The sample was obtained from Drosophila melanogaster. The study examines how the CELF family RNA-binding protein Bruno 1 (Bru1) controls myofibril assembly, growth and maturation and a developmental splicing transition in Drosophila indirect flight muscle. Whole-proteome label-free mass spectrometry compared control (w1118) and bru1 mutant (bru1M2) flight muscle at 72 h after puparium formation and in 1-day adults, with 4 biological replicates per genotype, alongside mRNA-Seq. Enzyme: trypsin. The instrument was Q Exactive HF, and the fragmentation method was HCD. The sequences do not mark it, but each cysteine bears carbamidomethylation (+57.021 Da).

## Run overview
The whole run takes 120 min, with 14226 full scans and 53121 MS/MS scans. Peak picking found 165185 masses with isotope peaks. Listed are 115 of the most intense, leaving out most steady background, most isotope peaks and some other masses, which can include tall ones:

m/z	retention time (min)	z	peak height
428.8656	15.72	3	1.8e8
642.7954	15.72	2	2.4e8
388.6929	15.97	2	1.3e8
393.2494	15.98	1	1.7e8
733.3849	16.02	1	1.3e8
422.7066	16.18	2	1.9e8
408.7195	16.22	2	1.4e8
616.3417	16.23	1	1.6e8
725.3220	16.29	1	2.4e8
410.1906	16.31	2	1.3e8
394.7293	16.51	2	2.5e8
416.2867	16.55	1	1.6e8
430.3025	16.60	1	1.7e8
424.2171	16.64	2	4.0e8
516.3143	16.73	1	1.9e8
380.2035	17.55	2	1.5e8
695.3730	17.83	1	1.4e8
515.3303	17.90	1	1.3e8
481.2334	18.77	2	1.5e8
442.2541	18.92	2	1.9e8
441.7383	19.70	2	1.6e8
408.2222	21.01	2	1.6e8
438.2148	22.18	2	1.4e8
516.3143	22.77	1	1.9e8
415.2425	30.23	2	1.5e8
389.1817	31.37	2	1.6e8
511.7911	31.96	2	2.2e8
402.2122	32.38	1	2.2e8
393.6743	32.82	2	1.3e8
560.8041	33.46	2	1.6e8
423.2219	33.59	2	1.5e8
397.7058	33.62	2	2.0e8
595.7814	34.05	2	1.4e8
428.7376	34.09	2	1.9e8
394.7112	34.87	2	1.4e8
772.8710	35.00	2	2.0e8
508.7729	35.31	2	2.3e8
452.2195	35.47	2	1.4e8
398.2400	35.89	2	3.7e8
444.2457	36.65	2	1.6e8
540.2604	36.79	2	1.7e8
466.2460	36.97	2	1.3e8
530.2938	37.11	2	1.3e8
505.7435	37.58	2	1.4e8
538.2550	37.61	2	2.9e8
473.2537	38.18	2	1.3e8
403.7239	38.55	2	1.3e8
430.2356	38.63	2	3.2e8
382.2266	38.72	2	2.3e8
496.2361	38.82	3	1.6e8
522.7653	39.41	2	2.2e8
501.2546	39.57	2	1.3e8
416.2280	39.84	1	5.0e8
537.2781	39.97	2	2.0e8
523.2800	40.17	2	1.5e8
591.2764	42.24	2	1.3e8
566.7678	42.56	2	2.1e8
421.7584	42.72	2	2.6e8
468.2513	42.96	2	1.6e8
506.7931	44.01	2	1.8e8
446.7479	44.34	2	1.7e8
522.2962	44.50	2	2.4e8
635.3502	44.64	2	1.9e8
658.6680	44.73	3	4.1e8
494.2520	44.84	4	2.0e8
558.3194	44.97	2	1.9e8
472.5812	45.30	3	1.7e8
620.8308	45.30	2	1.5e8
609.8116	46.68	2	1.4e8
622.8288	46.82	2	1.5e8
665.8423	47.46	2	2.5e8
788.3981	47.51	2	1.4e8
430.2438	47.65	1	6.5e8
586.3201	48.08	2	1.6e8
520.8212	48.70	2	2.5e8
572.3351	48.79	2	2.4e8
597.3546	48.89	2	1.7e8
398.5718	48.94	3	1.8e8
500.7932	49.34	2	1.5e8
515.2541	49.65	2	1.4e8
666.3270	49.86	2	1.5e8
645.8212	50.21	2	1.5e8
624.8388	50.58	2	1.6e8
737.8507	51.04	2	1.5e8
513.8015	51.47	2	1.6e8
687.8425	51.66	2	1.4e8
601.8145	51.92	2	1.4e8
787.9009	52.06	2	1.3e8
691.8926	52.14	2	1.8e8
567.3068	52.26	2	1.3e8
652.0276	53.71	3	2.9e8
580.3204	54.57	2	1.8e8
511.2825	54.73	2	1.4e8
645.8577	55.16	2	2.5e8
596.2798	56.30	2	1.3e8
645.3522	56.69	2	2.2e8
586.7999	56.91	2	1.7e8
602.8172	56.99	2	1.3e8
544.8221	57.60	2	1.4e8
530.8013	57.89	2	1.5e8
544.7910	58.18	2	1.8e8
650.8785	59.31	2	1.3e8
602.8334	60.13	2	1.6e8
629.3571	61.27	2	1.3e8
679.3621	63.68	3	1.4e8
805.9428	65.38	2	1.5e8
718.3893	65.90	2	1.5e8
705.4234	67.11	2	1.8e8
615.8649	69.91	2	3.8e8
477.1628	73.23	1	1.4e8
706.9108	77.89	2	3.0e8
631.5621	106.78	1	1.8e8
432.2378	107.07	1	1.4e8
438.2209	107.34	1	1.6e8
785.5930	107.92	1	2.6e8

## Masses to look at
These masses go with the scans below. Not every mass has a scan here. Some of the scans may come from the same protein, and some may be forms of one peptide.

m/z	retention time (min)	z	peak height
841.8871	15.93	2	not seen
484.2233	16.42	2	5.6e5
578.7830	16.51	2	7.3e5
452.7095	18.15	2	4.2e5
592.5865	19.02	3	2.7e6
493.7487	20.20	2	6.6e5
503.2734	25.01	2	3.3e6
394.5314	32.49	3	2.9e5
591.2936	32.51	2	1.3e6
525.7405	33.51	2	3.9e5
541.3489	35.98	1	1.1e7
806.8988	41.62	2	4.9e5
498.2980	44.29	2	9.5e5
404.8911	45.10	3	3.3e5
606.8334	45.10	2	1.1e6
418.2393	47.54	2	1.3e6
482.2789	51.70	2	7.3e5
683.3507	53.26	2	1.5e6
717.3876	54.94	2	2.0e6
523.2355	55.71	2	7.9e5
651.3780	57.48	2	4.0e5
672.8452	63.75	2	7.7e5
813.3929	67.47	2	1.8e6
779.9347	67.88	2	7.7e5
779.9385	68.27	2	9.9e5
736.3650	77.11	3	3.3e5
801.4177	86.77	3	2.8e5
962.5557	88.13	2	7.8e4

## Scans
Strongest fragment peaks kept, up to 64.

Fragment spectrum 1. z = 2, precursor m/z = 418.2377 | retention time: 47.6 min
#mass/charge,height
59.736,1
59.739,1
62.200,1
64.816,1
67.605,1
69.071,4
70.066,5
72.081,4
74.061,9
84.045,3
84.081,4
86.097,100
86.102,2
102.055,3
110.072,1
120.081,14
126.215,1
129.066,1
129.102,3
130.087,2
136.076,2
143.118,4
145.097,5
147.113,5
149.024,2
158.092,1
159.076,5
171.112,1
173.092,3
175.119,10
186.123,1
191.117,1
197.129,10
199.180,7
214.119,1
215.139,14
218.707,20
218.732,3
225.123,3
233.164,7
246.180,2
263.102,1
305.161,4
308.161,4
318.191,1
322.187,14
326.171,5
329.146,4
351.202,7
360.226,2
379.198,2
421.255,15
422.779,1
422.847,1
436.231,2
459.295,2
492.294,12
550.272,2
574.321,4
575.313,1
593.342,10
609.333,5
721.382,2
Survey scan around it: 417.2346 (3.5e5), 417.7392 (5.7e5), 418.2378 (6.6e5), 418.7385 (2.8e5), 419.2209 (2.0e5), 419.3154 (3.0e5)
Candidate: ELTAVFR
Match probability: 99%
Also possible: none found
Interpreted peaks:
72.081  Imm-V
74.061  Imm-T
84.045  Imm-E-H2O
86.097  Imm-L/I
102.055  a_1
120.081  Imm-F
143.118  internal-AV-CO
145.097  internal-TA-CO
158.092  y_1-NH3
171.112  internal-AV
173.092  internal-TA
175.119  y_1
215.139  a_2
225.123  b_2-H2O
305.161  y_2-NH3
322.187  y_2
326.171  b_3-H2O
421.255  y_3
492.294  y_4
593.342  y_5

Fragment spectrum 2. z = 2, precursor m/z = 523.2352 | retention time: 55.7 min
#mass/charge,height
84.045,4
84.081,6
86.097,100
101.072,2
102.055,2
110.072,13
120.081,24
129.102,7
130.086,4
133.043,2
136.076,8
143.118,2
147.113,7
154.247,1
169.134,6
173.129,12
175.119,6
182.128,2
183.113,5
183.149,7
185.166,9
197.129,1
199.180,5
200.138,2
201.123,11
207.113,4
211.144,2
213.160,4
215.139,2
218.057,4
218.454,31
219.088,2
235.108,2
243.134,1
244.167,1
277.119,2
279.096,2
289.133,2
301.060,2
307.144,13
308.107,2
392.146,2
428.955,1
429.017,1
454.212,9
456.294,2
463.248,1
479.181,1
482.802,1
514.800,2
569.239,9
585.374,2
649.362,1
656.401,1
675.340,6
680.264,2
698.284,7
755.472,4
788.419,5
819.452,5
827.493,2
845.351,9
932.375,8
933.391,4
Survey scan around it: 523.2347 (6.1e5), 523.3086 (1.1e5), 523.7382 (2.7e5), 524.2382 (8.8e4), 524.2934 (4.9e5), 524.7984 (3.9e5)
Candidate: ISFEDFCK
Match probability: 99%
Also possible: none found
Interpreted peaks:
84.045  Imm-E-H2O
84.081  Imm-K-NH3
86.097  Imm-L/I
102.055  Imm-E
120.081  Imm-F
129.102  y_1-H2O
130.086  y_1-NH3
133.043  Imm-C(cam)
147.113  y_1
173.129  a_2
183.113  b_2-H2O
201.123  b_2
207.113  internal-SF-CO
235.108  internal-SF
277.119  internal-FE
289.133  y_2-H2O
307.144  y_2
308.107  internal-FC
392.146  internal-FED
454.212  y_3
479.181  internal-SFED
569.239  y_4
698.284  y_5
845.351  y_6
932.375  y_7

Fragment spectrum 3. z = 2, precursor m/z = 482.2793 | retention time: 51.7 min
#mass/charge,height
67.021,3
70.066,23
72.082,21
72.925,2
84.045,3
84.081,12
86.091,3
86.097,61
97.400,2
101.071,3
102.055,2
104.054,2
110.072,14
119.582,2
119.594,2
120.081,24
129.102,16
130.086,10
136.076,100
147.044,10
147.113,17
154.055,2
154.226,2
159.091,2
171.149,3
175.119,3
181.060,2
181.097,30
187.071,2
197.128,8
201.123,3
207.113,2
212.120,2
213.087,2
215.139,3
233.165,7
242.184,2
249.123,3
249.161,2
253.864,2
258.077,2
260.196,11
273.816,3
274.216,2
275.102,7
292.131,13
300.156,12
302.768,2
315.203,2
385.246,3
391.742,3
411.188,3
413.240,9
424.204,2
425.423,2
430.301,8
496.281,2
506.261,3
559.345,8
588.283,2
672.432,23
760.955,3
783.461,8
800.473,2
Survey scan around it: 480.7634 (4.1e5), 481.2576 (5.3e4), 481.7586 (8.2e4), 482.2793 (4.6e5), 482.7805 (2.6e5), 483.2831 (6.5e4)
Candidate: YQIEGIIK
Match probability: 99%
Also possible: none found
Interpreted peaks:
84.045  Imm-E-H2O
84.081  Imm-K-NH3
86.097  Imm-L/I
101.071  Imm-Q
102.055  Imm-E
129.102  y_1-H2O
130.086  y_1-NH3
136.076  Imm-Y
147.113  y_1
187.071  internal-EG
242.184  y_2-H2O
260.196  y_2
275.102  b_2-NH3
292.131  b_2
300.156  internal-IEG
391.742  y_7-H2O(2+)
413.240  internal-IEGI
430.301  y_4
559.345  y_5
672.432  y_6
783.461  y_7-NH3

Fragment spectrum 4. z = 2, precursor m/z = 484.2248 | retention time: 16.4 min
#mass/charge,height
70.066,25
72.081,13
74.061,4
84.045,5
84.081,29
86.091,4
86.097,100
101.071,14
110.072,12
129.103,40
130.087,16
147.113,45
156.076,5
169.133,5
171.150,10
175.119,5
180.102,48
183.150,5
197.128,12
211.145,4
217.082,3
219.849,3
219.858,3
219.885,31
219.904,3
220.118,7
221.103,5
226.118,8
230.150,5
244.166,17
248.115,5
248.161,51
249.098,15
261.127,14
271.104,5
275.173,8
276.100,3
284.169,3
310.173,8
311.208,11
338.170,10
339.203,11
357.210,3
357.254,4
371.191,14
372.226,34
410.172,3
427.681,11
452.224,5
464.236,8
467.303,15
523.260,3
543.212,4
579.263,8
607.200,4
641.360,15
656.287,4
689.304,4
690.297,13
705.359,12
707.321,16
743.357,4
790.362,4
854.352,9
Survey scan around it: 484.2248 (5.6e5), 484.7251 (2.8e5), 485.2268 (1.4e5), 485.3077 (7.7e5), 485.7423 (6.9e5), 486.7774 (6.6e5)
Candidate: IM(ox)QDTDTK
Match probability: 99%
Also possible: none found
Interpreted peaks:
74.061  Imm-T
84.045  Imm-Q-NH3
84.081  Imm-K-NH3
86.097  Imm-L/I
101.071  Imm-Q
129.103  y_1-H2O
130.087  y_1-NH3
147.113  y_1
197.128  b_2-CH4SO
230.150  y_2-H2O
248.161  y_2
261.127  b_2
427.681  y_7(2+)
452.224  precursor-CH4SO(2+)
464.236  y_4
579.263  y_5
656.287  b_6-CH4SO
689.304  y_6-H2O
690.297  y_6-NH3
707.321  y_6
790.362  y_7-CH4SO
854.352  y_7

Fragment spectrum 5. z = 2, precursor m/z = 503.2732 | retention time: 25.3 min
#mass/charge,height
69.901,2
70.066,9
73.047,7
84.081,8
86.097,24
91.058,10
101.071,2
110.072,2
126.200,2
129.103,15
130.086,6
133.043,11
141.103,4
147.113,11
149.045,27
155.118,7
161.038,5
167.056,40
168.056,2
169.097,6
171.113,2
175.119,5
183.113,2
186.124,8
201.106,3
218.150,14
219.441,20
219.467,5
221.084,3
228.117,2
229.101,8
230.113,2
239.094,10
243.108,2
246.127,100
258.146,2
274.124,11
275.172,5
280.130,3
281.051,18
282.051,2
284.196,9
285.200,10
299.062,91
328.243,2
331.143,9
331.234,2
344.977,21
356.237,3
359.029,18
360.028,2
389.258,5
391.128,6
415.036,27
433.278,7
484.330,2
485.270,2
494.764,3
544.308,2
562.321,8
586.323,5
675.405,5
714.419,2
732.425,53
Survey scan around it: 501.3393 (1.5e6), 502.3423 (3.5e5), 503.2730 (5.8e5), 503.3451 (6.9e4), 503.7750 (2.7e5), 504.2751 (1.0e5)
Candidate: no reliable match

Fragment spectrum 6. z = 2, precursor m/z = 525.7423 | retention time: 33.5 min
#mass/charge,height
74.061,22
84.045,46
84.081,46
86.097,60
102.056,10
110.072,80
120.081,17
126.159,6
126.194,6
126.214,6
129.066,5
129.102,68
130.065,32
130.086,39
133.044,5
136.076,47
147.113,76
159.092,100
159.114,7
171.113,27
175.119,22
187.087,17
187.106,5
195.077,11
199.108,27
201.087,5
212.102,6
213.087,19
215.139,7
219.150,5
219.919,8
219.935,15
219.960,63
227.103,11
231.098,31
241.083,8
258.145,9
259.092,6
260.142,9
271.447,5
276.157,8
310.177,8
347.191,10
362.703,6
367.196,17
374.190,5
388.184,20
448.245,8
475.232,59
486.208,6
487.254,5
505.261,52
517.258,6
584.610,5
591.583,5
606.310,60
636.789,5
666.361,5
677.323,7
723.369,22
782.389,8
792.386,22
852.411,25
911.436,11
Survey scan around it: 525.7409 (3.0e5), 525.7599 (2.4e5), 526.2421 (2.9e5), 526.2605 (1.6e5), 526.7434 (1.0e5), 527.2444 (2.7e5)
Candidate: EEWTGTAEK
Match probability: 99%
Also possible: none found
Interpreted peaks:
74.061  Imm-T
84.045  Imm-E-H2O
84.081  Imm-K-NH3
102.056  a_1
129.102  y_1-H2O
130.086  y_1-NH3
147.113  y_1
159.092  Imm-W
231.098  a_2
241.083  b_2-H2O
258.145  y_2-H2O
259.092  b_2
276.157  y_2
347.191  y_3
388.184  y_7-NH3(2+)
448.245  y_4
487.254  y_5-H2O
505.261  y_5
606.310  y_6
792.386  y_7

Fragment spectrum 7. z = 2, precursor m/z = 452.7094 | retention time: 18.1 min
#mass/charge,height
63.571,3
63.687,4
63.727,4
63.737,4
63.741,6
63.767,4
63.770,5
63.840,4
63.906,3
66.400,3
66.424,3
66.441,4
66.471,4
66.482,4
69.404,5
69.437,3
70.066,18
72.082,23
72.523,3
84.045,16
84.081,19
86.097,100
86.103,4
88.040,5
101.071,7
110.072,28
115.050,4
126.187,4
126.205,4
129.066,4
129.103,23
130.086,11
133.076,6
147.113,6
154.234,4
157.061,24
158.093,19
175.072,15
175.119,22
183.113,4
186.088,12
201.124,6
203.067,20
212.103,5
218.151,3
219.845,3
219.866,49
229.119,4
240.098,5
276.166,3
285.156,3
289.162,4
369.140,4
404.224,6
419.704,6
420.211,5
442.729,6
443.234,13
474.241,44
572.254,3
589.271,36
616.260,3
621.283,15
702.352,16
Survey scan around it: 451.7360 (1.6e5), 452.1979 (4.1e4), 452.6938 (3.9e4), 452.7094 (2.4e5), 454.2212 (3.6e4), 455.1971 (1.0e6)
Candidate: SDLDGQNR
Match probability: 99%
Also possible: none found
Interpreted peaks:
84.045  Imm-Q-NH3
86.097  Imm-L/I
88.040  Imm-D
101.071  Imm-Q
158.093  y_1-NH3
175.072  a_2
175.119  y_1
203.067  b_2
289.162  y_2
474.241  y_4
589.271  y_5
616.260  b_6
702.352  y_6

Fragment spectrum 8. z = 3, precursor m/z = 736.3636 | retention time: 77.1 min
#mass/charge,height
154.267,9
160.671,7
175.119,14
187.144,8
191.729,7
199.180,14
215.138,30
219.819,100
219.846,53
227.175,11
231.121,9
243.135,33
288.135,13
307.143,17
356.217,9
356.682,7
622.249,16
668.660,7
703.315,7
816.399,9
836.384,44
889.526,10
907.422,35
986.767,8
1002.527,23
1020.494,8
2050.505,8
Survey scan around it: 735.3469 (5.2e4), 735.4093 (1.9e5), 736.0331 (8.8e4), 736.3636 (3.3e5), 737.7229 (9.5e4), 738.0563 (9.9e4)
Candidate: LEETTELLEQLATLDAECK via the M+1 peak
Match probability: 85%
Also possible: LEETTELLEQ(deam)LATLDAECK (prob. 5%)
Interpreted peaks under the best match:
215.138  a_2
243.135  b_2
307.143  y_2
356.217  internal-ELL
622.249  y_5
703.315  b_6
816.399  b_7
836.384  y_7
907.422  y_8
1020.494  y_9

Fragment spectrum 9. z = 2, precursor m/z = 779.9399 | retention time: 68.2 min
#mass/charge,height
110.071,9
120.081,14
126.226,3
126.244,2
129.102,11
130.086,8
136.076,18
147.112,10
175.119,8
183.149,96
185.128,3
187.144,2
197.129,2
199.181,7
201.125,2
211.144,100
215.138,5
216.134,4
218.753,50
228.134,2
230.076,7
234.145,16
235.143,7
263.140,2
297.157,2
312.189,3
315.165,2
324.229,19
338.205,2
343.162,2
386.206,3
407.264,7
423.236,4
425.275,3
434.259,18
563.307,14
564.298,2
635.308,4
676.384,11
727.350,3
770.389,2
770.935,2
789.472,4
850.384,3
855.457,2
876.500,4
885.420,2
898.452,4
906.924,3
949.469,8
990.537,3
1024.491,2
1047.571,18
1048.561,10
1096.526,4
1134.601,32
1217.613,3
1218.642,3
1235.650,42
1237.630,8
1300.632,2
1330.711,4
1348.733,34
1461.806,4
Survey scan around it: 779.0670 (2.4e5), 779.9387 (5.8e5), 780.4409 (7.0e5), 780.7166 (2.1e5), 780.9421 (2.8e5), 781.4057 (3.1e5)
Candidate: PLLTSGNSLLESLSK
Match probability: 99%
Also possible: none found
Interpreted peaks:
129.102  y_1-H2O
130.086  y_1-NH3
147.112  y_1
183.149  a_2
187.144  internal-LT-CO
197.129  internal-LT-H2O
201.125  internal-SL
211.144  b_2
215.138  internal-LT
216.134  y_2-H2O
234.145  y_2
297.157  internal-NSL-H2O
315.165  internal-NSL
324.229  b_3
407.264  b_4-H2O
425.275  b_4
434.259  y_4
563.307  y_5
676.384  y_6
770.935  precursor-H2O(2+)
789.472  y_7
876.500  y_8
990.537  y_9
1047.571  y_10
1134.601  y_11
1235.650  y_12
1330.711  y_13-H2O
1348.733  y_13
1461.806  y_14

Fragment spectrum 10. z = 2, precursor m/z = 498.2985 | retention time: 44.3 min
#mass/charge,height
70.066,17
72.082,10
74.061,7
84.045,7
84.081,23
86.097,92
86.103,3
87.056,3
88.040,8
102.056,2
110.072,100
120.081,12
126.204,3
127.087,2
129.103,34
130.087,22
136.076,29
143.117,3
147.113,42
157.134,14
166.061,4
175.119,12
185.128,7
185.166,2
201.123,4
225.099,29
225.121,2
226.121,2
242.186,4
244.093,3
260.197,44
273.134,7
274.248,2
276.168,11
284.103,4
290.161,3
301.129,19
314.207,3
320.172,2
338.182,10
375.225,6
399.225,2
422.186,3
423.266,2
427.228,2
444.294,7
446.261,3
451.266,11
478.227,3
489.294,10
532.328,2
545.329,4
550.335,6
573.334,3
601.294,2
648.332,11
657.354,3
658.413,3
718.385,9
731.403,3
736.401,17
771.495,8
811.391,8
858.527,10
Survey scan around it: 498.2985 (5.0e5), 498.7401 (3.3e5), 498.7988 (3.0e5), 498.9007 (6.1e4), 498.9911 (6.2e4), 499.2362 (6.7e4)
Candidate: HSILVADLK
Match probability: 99%
Also possible: none found
Interpreted peaks:
72.082  Imm-V
84.081  Imm-K-NH3
86.097  Imm-L/I
88.040  Imm-D
110.072  Imm-H
129.103  y_1-H2O
130.087  y_1-NH3
147.113  y_1
201.123  internal-SI
225.099  b_2
242.186  y_2-H2O
260.197  y_2
314.207  internal-SIL
320.172  b_3-H2O
338.182  b_3
375.225  y_3
399.225  internal-LVAD
446.261  y_4
451.266  b_4
489.294  precursor-H2O(2+)
532.328  b_5-H2O
545.329  y_5
550.335  b_5
658.413  y_6
718.385  b_7-H2O
736.401  b_7
771.495  y_7
858.527  y_8

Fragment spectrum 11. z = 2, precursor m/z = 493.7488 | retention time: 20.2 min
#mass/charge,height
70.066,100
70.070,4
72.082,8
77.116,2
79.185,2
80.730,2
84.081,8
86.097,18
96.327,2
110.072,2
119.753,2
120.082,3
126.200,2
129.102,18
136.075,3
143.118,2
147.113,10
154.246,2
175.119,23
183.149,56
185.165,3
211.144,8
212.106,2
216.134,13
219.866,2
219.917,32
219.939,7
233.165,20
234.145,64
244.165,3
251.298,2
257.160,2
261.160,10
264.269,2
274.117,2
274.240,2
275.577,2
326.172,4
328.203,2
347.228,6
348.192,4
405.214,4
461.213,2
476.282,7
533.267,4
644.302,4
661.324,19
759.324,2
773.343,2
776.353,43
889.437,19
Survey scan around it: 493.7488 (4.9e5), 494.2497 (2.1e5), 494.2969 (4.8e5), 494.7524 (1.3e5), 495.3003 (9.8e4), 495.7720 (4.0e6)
Candidate: PLDQQTER
Match probability: 99%
Also possible: none found
Interpreted peaks:
70.066  Imm-P
86.097  Imm-L/I
175.119  y_1
183.149  a_2
211.144  b_2
326.172  b_3
405.214  y_3
533.267  y_4
644.302  y_5-NH3
661.324  y_5
759.324  y_6-NH3
776.353  y_6
889.437  y_7

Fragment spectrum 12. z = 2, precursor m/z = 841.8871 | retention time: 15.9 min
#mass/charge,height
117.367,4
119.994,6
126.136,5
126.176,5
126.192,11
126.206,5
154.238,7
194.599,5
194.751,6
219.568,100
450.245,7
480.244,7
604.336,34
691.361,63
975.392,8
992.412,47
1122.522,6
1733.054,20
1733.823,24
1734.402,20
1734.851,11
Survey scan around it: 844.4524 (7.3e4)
Candidate: no confident match

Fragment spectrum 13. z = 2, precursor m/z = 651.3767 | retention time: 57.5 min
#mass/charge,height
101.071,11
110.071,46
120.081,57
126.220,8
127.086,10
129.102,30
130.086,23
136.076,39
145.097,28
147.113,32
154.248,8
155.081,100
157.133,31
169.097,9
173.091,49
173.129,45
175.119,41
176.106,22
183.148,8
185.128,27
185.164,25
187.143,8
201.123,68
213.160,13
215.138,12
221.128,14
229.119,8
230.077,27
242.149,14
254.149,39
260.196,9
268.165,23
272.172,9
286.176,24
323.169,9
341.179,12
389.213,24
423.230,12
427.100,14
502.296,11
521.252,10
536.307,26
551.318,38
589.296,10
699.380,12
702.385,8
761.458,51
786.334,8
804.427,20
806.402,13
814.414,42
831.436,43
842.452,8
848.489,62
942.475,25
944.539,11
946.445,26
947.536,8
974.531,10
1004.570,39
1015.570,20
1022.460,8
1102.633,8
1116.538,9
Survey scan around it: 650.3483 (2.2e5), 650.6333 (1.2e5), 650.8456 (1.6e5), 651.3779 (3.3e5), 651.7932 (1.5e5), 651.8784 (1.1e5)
Candidate: SLPGVSPVAYAIK
Match probability: 99%
Also possible: none found
Interpreted peaks:
129.102  y_1-H2O
130.086  y_1-NH3
136.076  Imm-Y
147.113  y_1
173.129  a_2
201.123  b_2
254.149  internal-PGV
260.196  y_2
268.165  internal-LPG
341.179  internal-PGVS
551.318  y_11(2+)
761.458  y_7
848.489  y_8
1004.570  y_10

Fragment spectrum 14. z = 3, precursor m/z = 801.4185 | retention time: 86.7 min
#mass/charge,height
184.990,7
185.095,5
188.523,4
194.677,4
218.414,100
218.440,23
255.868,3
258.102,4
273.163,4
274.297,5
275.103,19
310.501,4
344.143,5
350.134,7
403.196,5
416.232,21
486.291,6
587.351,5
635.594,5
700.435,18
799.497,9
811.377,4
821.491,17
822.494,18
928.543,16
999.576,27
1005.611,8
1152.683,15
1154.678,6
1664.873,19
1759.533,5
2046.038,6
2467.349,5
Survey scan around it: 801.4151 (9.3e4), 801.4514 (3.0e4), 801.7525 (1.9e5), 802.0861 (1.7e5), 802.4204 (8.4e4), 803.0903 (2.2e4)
Candidate: VQEHSAAFFDTGIAEVIVEALR
Match probability: 90%
Also possible: none found
Interpreted peaks:
587.351  y_5
700.435  y_6
799.497  y_7
928.543  y_8
999.576  y_9
1152.683  y_11-NH3
2046.038  y_19

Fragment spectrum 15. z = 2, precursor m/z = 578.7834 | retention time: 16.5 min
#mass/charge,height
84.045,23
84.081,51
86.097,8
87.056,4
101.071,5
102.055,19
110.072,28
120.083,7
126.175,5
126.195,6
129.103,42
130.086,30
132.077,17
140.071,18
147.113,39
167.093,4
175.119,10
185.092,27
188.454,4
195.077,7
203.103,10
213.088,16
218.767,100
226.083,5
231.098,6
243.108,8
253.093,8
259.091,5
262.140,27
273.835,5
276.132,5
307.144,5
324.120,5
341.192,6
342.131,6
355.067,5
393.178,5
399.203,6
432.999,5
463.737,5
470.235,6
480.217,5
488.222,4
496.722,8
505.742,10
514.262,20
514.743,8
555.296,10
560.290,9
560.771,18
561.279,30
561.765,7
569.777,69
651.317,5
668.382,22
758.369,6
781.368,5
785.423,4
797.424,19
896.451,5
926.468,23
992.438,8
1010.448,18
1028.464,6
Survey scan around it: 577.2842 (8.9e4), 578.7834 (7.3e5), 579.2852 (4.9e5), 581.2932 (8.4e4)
Candidate: ETEELRHDK
Match probability: 99%
Also possible: none found
Interpreted peaks:
84.045  Imm-E-H2O
84.081  Imm-K-NH3
86.097  Imm-L/I
102.055  a_1
110.072  Imm-H
129.103  y_1-H2O
130.086  y_1-NH3
147.113  y_1
203.103  a_2
213.088  b_2-H2O
231.098  b_2
253.093  internal-HD
259.091  internal-EE
262.140  y_2
342.131  b_3-H2O
399.203  y_3
463.737  y_7(2+)
496.722  b_8-H2O(2+)
505.742  y_8-NH3(2+)
514.262  y_8(2+)
555.296  y_4
569.777  precursor-H2O(2+)
668.382  y_5
758.369  b_6
797.424  y_6
926.468  y_7
992.438  b_8-H2O
1010.448  b_8

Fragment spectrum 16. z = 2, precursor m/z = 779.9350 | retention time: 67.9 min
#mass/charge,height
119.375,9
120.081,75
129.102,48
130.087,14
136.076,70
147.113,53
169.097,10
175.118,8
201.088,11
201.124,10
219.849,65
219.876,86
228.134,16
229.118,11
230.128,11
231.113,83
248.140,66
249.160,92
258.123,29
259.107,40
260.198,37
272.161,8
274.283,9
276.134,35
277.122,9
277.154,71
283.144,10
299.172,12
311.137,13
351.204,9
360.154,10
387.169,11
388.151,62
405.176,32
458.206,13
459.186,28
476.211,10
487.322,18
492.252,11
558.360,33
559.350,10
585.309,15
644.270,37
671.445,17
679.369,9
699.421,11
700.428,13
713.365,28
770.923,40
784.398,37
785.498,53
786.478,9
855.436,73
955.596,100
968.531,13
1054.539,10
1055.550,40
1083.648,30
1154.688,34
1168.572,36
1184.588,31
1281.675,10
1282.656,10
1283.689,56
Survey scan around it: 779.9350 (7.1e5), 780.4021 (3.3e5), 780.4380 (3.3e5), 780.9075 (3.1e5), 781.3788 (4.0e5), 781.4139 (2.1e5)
Candidate: QFEAQGINLANIIK
Match probability: 99%
Also possible: none found
Interpreted peaks:
120.081  Imm-F
129.102  y_1-H2O
130.087  y_1-NH3
147.113  y_1
201.088  internal-EA
228.134  internal-IN
248.140  a_2
258.123  b_2-H2O
259.107  b_2-NH3
260.198  y_2
276.134  b_2
299.172  internal-QGI
387.169  b_3-H2O
388.151  b_3-NH3
405.176  b_3
458.206  b_4-H2O
459.186  b_4-NH3
476.211  b_4
487.322  y_4
558.360  y_5
644.270  b_6-NH3
671.445  y_6
770.923  precursor-H2O(2+)
785.498  y_7
955.596  y_9
1054.539  b_10-H2O
1083.648  y_10
1154.688  y_11
1168.572  b_11-H2O
1281.675  b_12-H2O
1282.656  b_12-NH3

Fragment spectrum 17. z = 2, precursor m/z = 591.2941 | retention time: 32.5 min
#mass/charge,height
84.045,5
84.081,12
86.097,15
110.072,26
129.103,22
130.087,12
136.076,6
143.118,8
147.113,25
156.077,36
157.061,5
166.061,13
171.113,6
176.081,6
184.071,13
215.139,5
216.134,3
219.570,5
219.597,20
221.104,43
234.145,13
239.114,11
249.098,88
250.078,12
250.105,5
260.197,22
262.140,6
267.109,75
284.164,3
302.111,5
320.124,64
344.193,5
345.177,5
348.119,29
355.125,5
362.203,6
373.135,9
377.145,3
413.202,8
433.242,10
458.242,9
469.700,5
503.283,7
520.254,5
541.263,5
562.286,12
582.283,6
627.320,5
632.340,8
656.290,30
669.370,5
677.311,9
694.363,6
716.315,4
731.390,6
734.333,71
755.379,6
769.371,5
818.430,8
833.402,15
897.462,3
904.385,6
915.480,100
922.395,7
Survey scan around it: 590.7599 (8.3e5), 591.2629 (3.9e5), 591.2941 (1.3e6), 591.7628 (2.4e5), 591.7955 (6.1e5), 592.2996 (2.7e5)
Candidate: EHPSVEQDIK
Match probability: 99%
Also possible: none found
Interpreted peaks:
84.045  Imm-E-H2O
84.081  Imm-K-NH3
86.097  Imm-L/I
110.072  Imm-H
129.103  y_1-H2O
130.087  y_1-NH3
147.113  y_1
239.114  a_2
249.098  b_2-H2O
260.197  y_2
267.109  b_2
355.125  internal-EQD-H2O
373.135  internal-EQD
413.202  internal-PSVE
458.242  y_8(2+)
503.283  y_4
541.263  internal-PSVEQ
582.283  precursor-H2O(2+)
656.290  internal-PSVEQD
731.390  y_6
818.430  y_7
897.462  y_8-H2O
904.385  b_8-H2O
915.480  y_8
922.395  b_8

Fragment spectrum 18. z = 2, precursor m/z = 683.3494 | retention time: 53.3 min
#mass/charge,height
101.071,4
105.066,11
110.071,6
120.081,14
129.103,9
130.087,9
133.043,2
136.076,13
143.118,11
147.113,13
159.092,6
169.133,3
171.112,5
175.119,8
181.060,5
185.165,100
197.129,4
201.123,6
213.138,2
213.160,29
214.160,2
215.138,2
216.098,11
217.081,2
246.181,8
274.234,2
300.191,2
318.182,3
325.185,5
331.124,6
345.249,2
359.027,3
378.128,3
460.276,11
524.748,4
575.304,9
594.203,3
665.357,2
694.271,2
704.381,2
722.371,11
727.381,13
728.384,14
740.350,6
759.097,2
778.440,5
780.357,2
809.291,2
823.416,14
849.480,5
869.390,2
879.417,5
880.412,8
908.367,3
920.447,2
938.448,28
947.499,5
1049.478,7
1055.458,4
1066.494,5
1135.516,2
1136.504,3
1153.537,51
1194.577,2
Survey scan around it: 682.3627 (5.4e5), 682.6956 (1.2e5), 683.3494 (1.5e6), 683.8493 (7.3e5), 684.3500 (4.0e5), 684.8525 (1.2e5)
Candidate: VISQDTFDDVVK
Match probability: 99%
Also possible: none found
Interpreted peaks:
101.071  Imm-Q
120.081  Imm-F
129.103  y_1-H2O
130.087  y_1-NH3
147.113  y_1
185.165  a_2
201.123  internal-IS
213.160  b_2
216.098  internal-SQ
217.081  internal-DT
246.181  y_2
300.191  b_3
331.124  internal-SQD
345.249  y_3
378.128  internal-FDD
460.276  y_4
524.748  y_9-H2O(2+)
575.304  y_5
722.371  y_6
823.416  y_7
938.448  y_8
1049.478  y_9-NH3
1066.494  y_9
1135.516  y_10-H2O
1136.504  y_10-NH3
1153.537  y_10

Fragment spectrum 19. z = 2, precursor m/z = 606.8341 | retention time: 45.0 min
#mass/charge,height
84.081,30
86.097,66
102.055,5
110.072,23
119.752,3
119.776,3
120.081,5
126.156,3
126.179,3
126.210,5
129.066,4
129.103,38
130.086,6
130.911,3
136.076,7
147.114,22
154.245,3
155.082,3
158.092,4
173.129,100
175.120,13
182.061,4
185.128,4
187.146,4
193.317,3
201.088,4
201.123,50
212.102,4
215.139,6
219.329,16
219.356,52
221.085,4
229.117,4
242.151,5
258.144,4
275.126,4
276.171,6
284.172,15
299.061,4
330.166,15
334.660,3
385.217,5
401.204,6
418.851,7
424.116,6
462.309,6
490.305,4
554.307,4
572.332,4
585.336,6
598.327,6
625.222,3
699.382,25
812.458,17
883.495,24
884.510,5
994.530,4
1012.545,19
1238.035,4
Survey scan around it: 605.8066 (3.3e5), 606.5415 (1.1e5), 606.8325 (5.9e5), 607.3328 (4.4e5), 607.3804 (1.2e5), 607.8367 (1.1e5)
Candidate: SLEAINSLTHK
Match probability: 99%
Also possible: none found
Interpreted peaks:
84.081  Imm-K-NH3
86.097  Imm-L/I
102.055  Imm-E
110.072  Imm-H
129.103  y_1-H2O
130.086  y_1-NH3
147.114  y_1
173.129  a_2
185.128  internal-AI
187.146  internal-LT-CO
201.088  internal-EA
201.123  b_2
215.139  internal-LT
284.172  y_2
330.166  b_3
385.217  y_3
401.204  b_4
554.307  y_10-H2O(2+)
585.336  y_5
598.327  precursor-NH3(2+)
699.382  y_6
812.458  y_7
883.495  y_8
994.530  y_9-H2O
1012.545  y_9

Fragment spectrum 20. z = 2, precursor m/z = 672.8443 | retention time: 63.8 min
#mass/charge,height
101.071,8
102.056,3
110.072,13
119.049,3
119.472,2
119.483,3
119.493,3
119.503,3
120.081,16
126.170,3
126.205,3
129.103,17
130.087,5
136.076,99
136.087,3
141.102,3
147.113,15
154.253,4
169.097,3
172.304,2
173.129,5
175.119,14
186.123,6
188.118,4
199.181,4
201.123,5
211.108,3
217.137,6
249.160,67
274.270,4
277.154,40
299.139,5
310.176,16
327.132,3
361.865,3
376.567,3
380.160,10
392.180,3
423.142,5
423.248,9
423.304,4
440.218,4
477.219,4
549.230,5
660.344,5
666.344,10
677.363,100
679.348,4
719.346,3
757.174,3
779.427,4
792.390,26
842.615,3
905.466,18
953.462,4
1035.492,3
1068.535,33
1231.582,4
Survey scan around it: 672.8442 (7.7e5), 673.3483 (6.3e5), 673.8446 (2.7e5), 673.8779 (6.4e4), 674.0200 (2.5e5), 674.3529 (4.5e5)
Candidate: LYYLDPLYER
Match probability: 99%
Also possible: none found
Interpreted peaks:
102.056  Imm-E
136.076  Imm-Y
175.119  y_1
249.160  a_2
277.154  b_2
299.139  internal-YY-CO
327.132  internal-YY
392.180  internal-YLD
440.218  b_3
677.363  y_5
792.390  y_6
905.466  y_7
1068.535  y_8
1231.582  y_9

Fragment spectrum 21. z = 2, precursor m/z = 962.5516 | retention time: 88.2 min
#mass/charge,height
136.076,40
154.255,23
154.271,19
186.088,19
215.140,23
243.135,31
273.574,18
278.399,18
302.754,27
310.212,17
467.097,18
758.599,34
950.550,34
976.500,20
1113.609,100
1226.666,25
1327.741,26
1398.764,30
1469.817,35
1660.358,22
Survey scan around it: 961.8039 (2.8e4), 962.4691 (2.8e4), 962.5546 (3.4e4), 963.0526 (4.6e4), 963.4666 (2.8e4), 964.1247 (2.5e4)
Candidate: ELLVAATIYPFAITVFR
Match probability: 90%
Also possible: none found
Interpreted peaks:
136.076  Imm-Y
215.140  a_2
243.135  b_2
950.550  y_8
1113.609  y_9
1327.741  y_11
1398.764  y_12
1469.817  y_13

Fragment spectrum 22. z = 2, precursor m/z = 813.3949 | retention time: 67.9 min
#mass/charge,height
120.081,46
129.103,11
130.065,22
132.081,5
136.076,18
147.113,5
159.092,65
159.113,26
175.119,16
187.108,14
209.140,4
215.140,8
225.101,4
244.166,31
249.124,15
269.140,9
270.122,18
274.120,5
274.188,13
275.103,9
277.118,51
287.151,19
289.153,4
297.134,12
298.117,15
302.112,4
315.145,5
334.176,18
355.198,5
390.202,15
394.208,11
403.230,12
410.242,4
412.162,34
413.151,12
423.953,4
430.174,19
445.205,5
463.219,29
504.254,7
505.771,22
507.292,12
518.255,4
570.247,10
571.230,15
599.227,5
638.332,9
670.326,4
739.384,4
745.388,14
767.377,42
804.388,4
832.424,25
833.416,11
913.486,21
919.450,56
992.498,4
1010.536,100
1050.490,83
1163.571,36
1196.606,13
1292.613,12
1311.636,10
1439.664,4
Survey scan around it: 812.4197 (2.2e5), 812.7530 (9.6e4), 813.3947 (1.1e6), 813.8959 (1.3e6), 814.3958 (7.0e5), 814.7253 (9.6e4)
Candidate: SVFEIMSSNLDEVR
Match probability: 99%
Also possible: none found
Interpreted peaks:
120.081  Imm-F
159.113  a_2
175.119  y_1
187.108  b_2
274.188  y_2
334.176  b_3
390.202  internal-FEI
403.230  y_3
445.205  b_4-H2O
463.219  b_4
518.255  y_4
745.388  y_6
804.388  precursor-H2O(2+)
832.424  y_7
919.450  y_8
1050.490  y_9
1163.571  y_10
1292.613  y_11

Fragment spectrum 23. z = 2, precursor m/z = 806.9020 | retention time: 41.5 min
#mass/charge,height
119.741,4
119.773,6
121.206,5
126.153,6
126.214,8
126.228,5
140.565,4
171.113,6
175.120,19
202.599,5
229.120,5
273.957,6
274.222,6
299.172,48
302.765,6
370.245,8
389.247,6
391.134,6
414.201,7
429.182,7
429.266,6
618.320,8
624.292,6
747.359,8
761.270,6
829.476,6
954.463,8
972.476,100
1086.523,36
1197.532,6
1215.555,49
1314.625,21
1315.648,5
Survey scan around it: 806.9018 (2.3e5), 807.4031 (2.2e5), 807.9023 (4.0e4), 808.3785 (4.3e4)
Candidate: IGQVENPQENDTIR
Match probability: 99%
Also possible: none found
Interpreted peaks:
171.113  b_2
175.120  y_1
229.120  internal-VE
299.172  b_3
389.247  y_3
414.201  internal-GQVE
618.320  y_5
624.292  b_6-NH3
747.359  y_6
954.463  y_8-H2O
972.476  y_8
1086.523  y_9
1197.532  y_10-H2O
1215.555  y_10
1314.625  y_11

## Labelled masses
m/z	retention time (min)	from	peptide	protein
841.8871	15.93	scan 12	unassigned	-
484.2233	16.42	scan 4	IM(ox)QDTDTK	Imp
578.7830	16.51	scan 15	ETEELRHDK	mbf1
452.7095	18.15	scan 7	SDLDGQNR	mgl
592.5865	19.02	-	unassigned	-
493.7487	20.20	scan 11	PLDQQTER	Imp
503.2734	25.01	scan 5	unassigned	-
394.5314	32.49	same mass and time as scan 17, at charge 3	EHPSVEQDIK	CG5721
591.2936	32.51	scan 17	EHPSVEQDIK	CG5721
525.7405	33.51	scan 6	EEWTGTAEK	CG5721
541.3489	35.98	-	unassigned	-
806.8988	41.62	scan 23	IGQVENPQENDTIR	GH20023p (Q9VUL2)
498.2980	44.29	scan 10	HSILVADLK	mgl
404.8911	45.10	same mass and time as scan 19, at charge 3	SLEAINSLTHK	CG5721
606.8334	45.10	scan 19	SLEAINSLTHK	CG5721
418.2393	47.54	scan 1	ELTAVFR	CG5721
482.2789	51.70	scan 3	YQIEGIIK	AT03632p (Q8T4C9)
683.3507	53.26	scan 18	VISQDTFDDVVK	CG5721
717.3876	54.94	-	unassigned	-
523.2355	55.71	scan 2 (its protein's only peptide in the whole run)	ISFEDFCK	elm (rests on one peptide)
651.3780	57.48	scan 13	SLPGVSPVAYAIK	AT03632p (Q8T4C9)
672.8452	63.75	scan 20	LYYLDPLYER	mgl
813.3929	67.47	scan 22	SVFEIMSSNLDEVR	CG5721
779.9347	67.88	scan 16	QFEAQGINLANIIK	CG5721
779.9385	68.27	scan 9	PLLTSGNSLLESLSK	GH20023p (Q9VUL2)
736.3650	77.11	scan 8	LEETTELLEQLATLDAECK via the M+1 peak	CG5721
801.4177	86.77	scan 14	VQEHSAAFFDTGIAEVIVEALR	CG5721
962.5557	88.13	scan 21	ELLVAATIYPFAITVFR	mgl

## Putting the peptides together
- Scans 1, 6, 8, 14, 16, 17, 18, 19 and 22: 9 peptides of Armadillo repeat-containing protein 6 homolog (CG5721, Q7K486). These scans cover residues 4-15, 35-48, 76-94, 133-143, 214-220, 291-304, 363-384, 429-438 and 452-460 of its 464 residues.
- Scans 3 and 13: 2 peptides of AT03632p (Dmel\CG6310, Q8T4C9). These scans cover residues 35-42 and 110-122 of its 193 residues.
- Scans 4 and 11: 2 peptides of IGF-II mRNA-binding protein, isoform L (Imp, M9NF14). These scans cover residues 255-262 and 411-418 of its 638 residues.
- Scans 7, 10, 20 and 21: 4 peptides of Megalin, isoform A (mgl, A8JTM7). These scans cover residues 1569-1577, 2104-2113 and 2706-2730 of its 4769 residues.
- Scans 9 and 23: 2 peptides of GH20023p (Dmel\CG13458, Q9VUL2). These scans cover residues 59-87 of its 634 residues.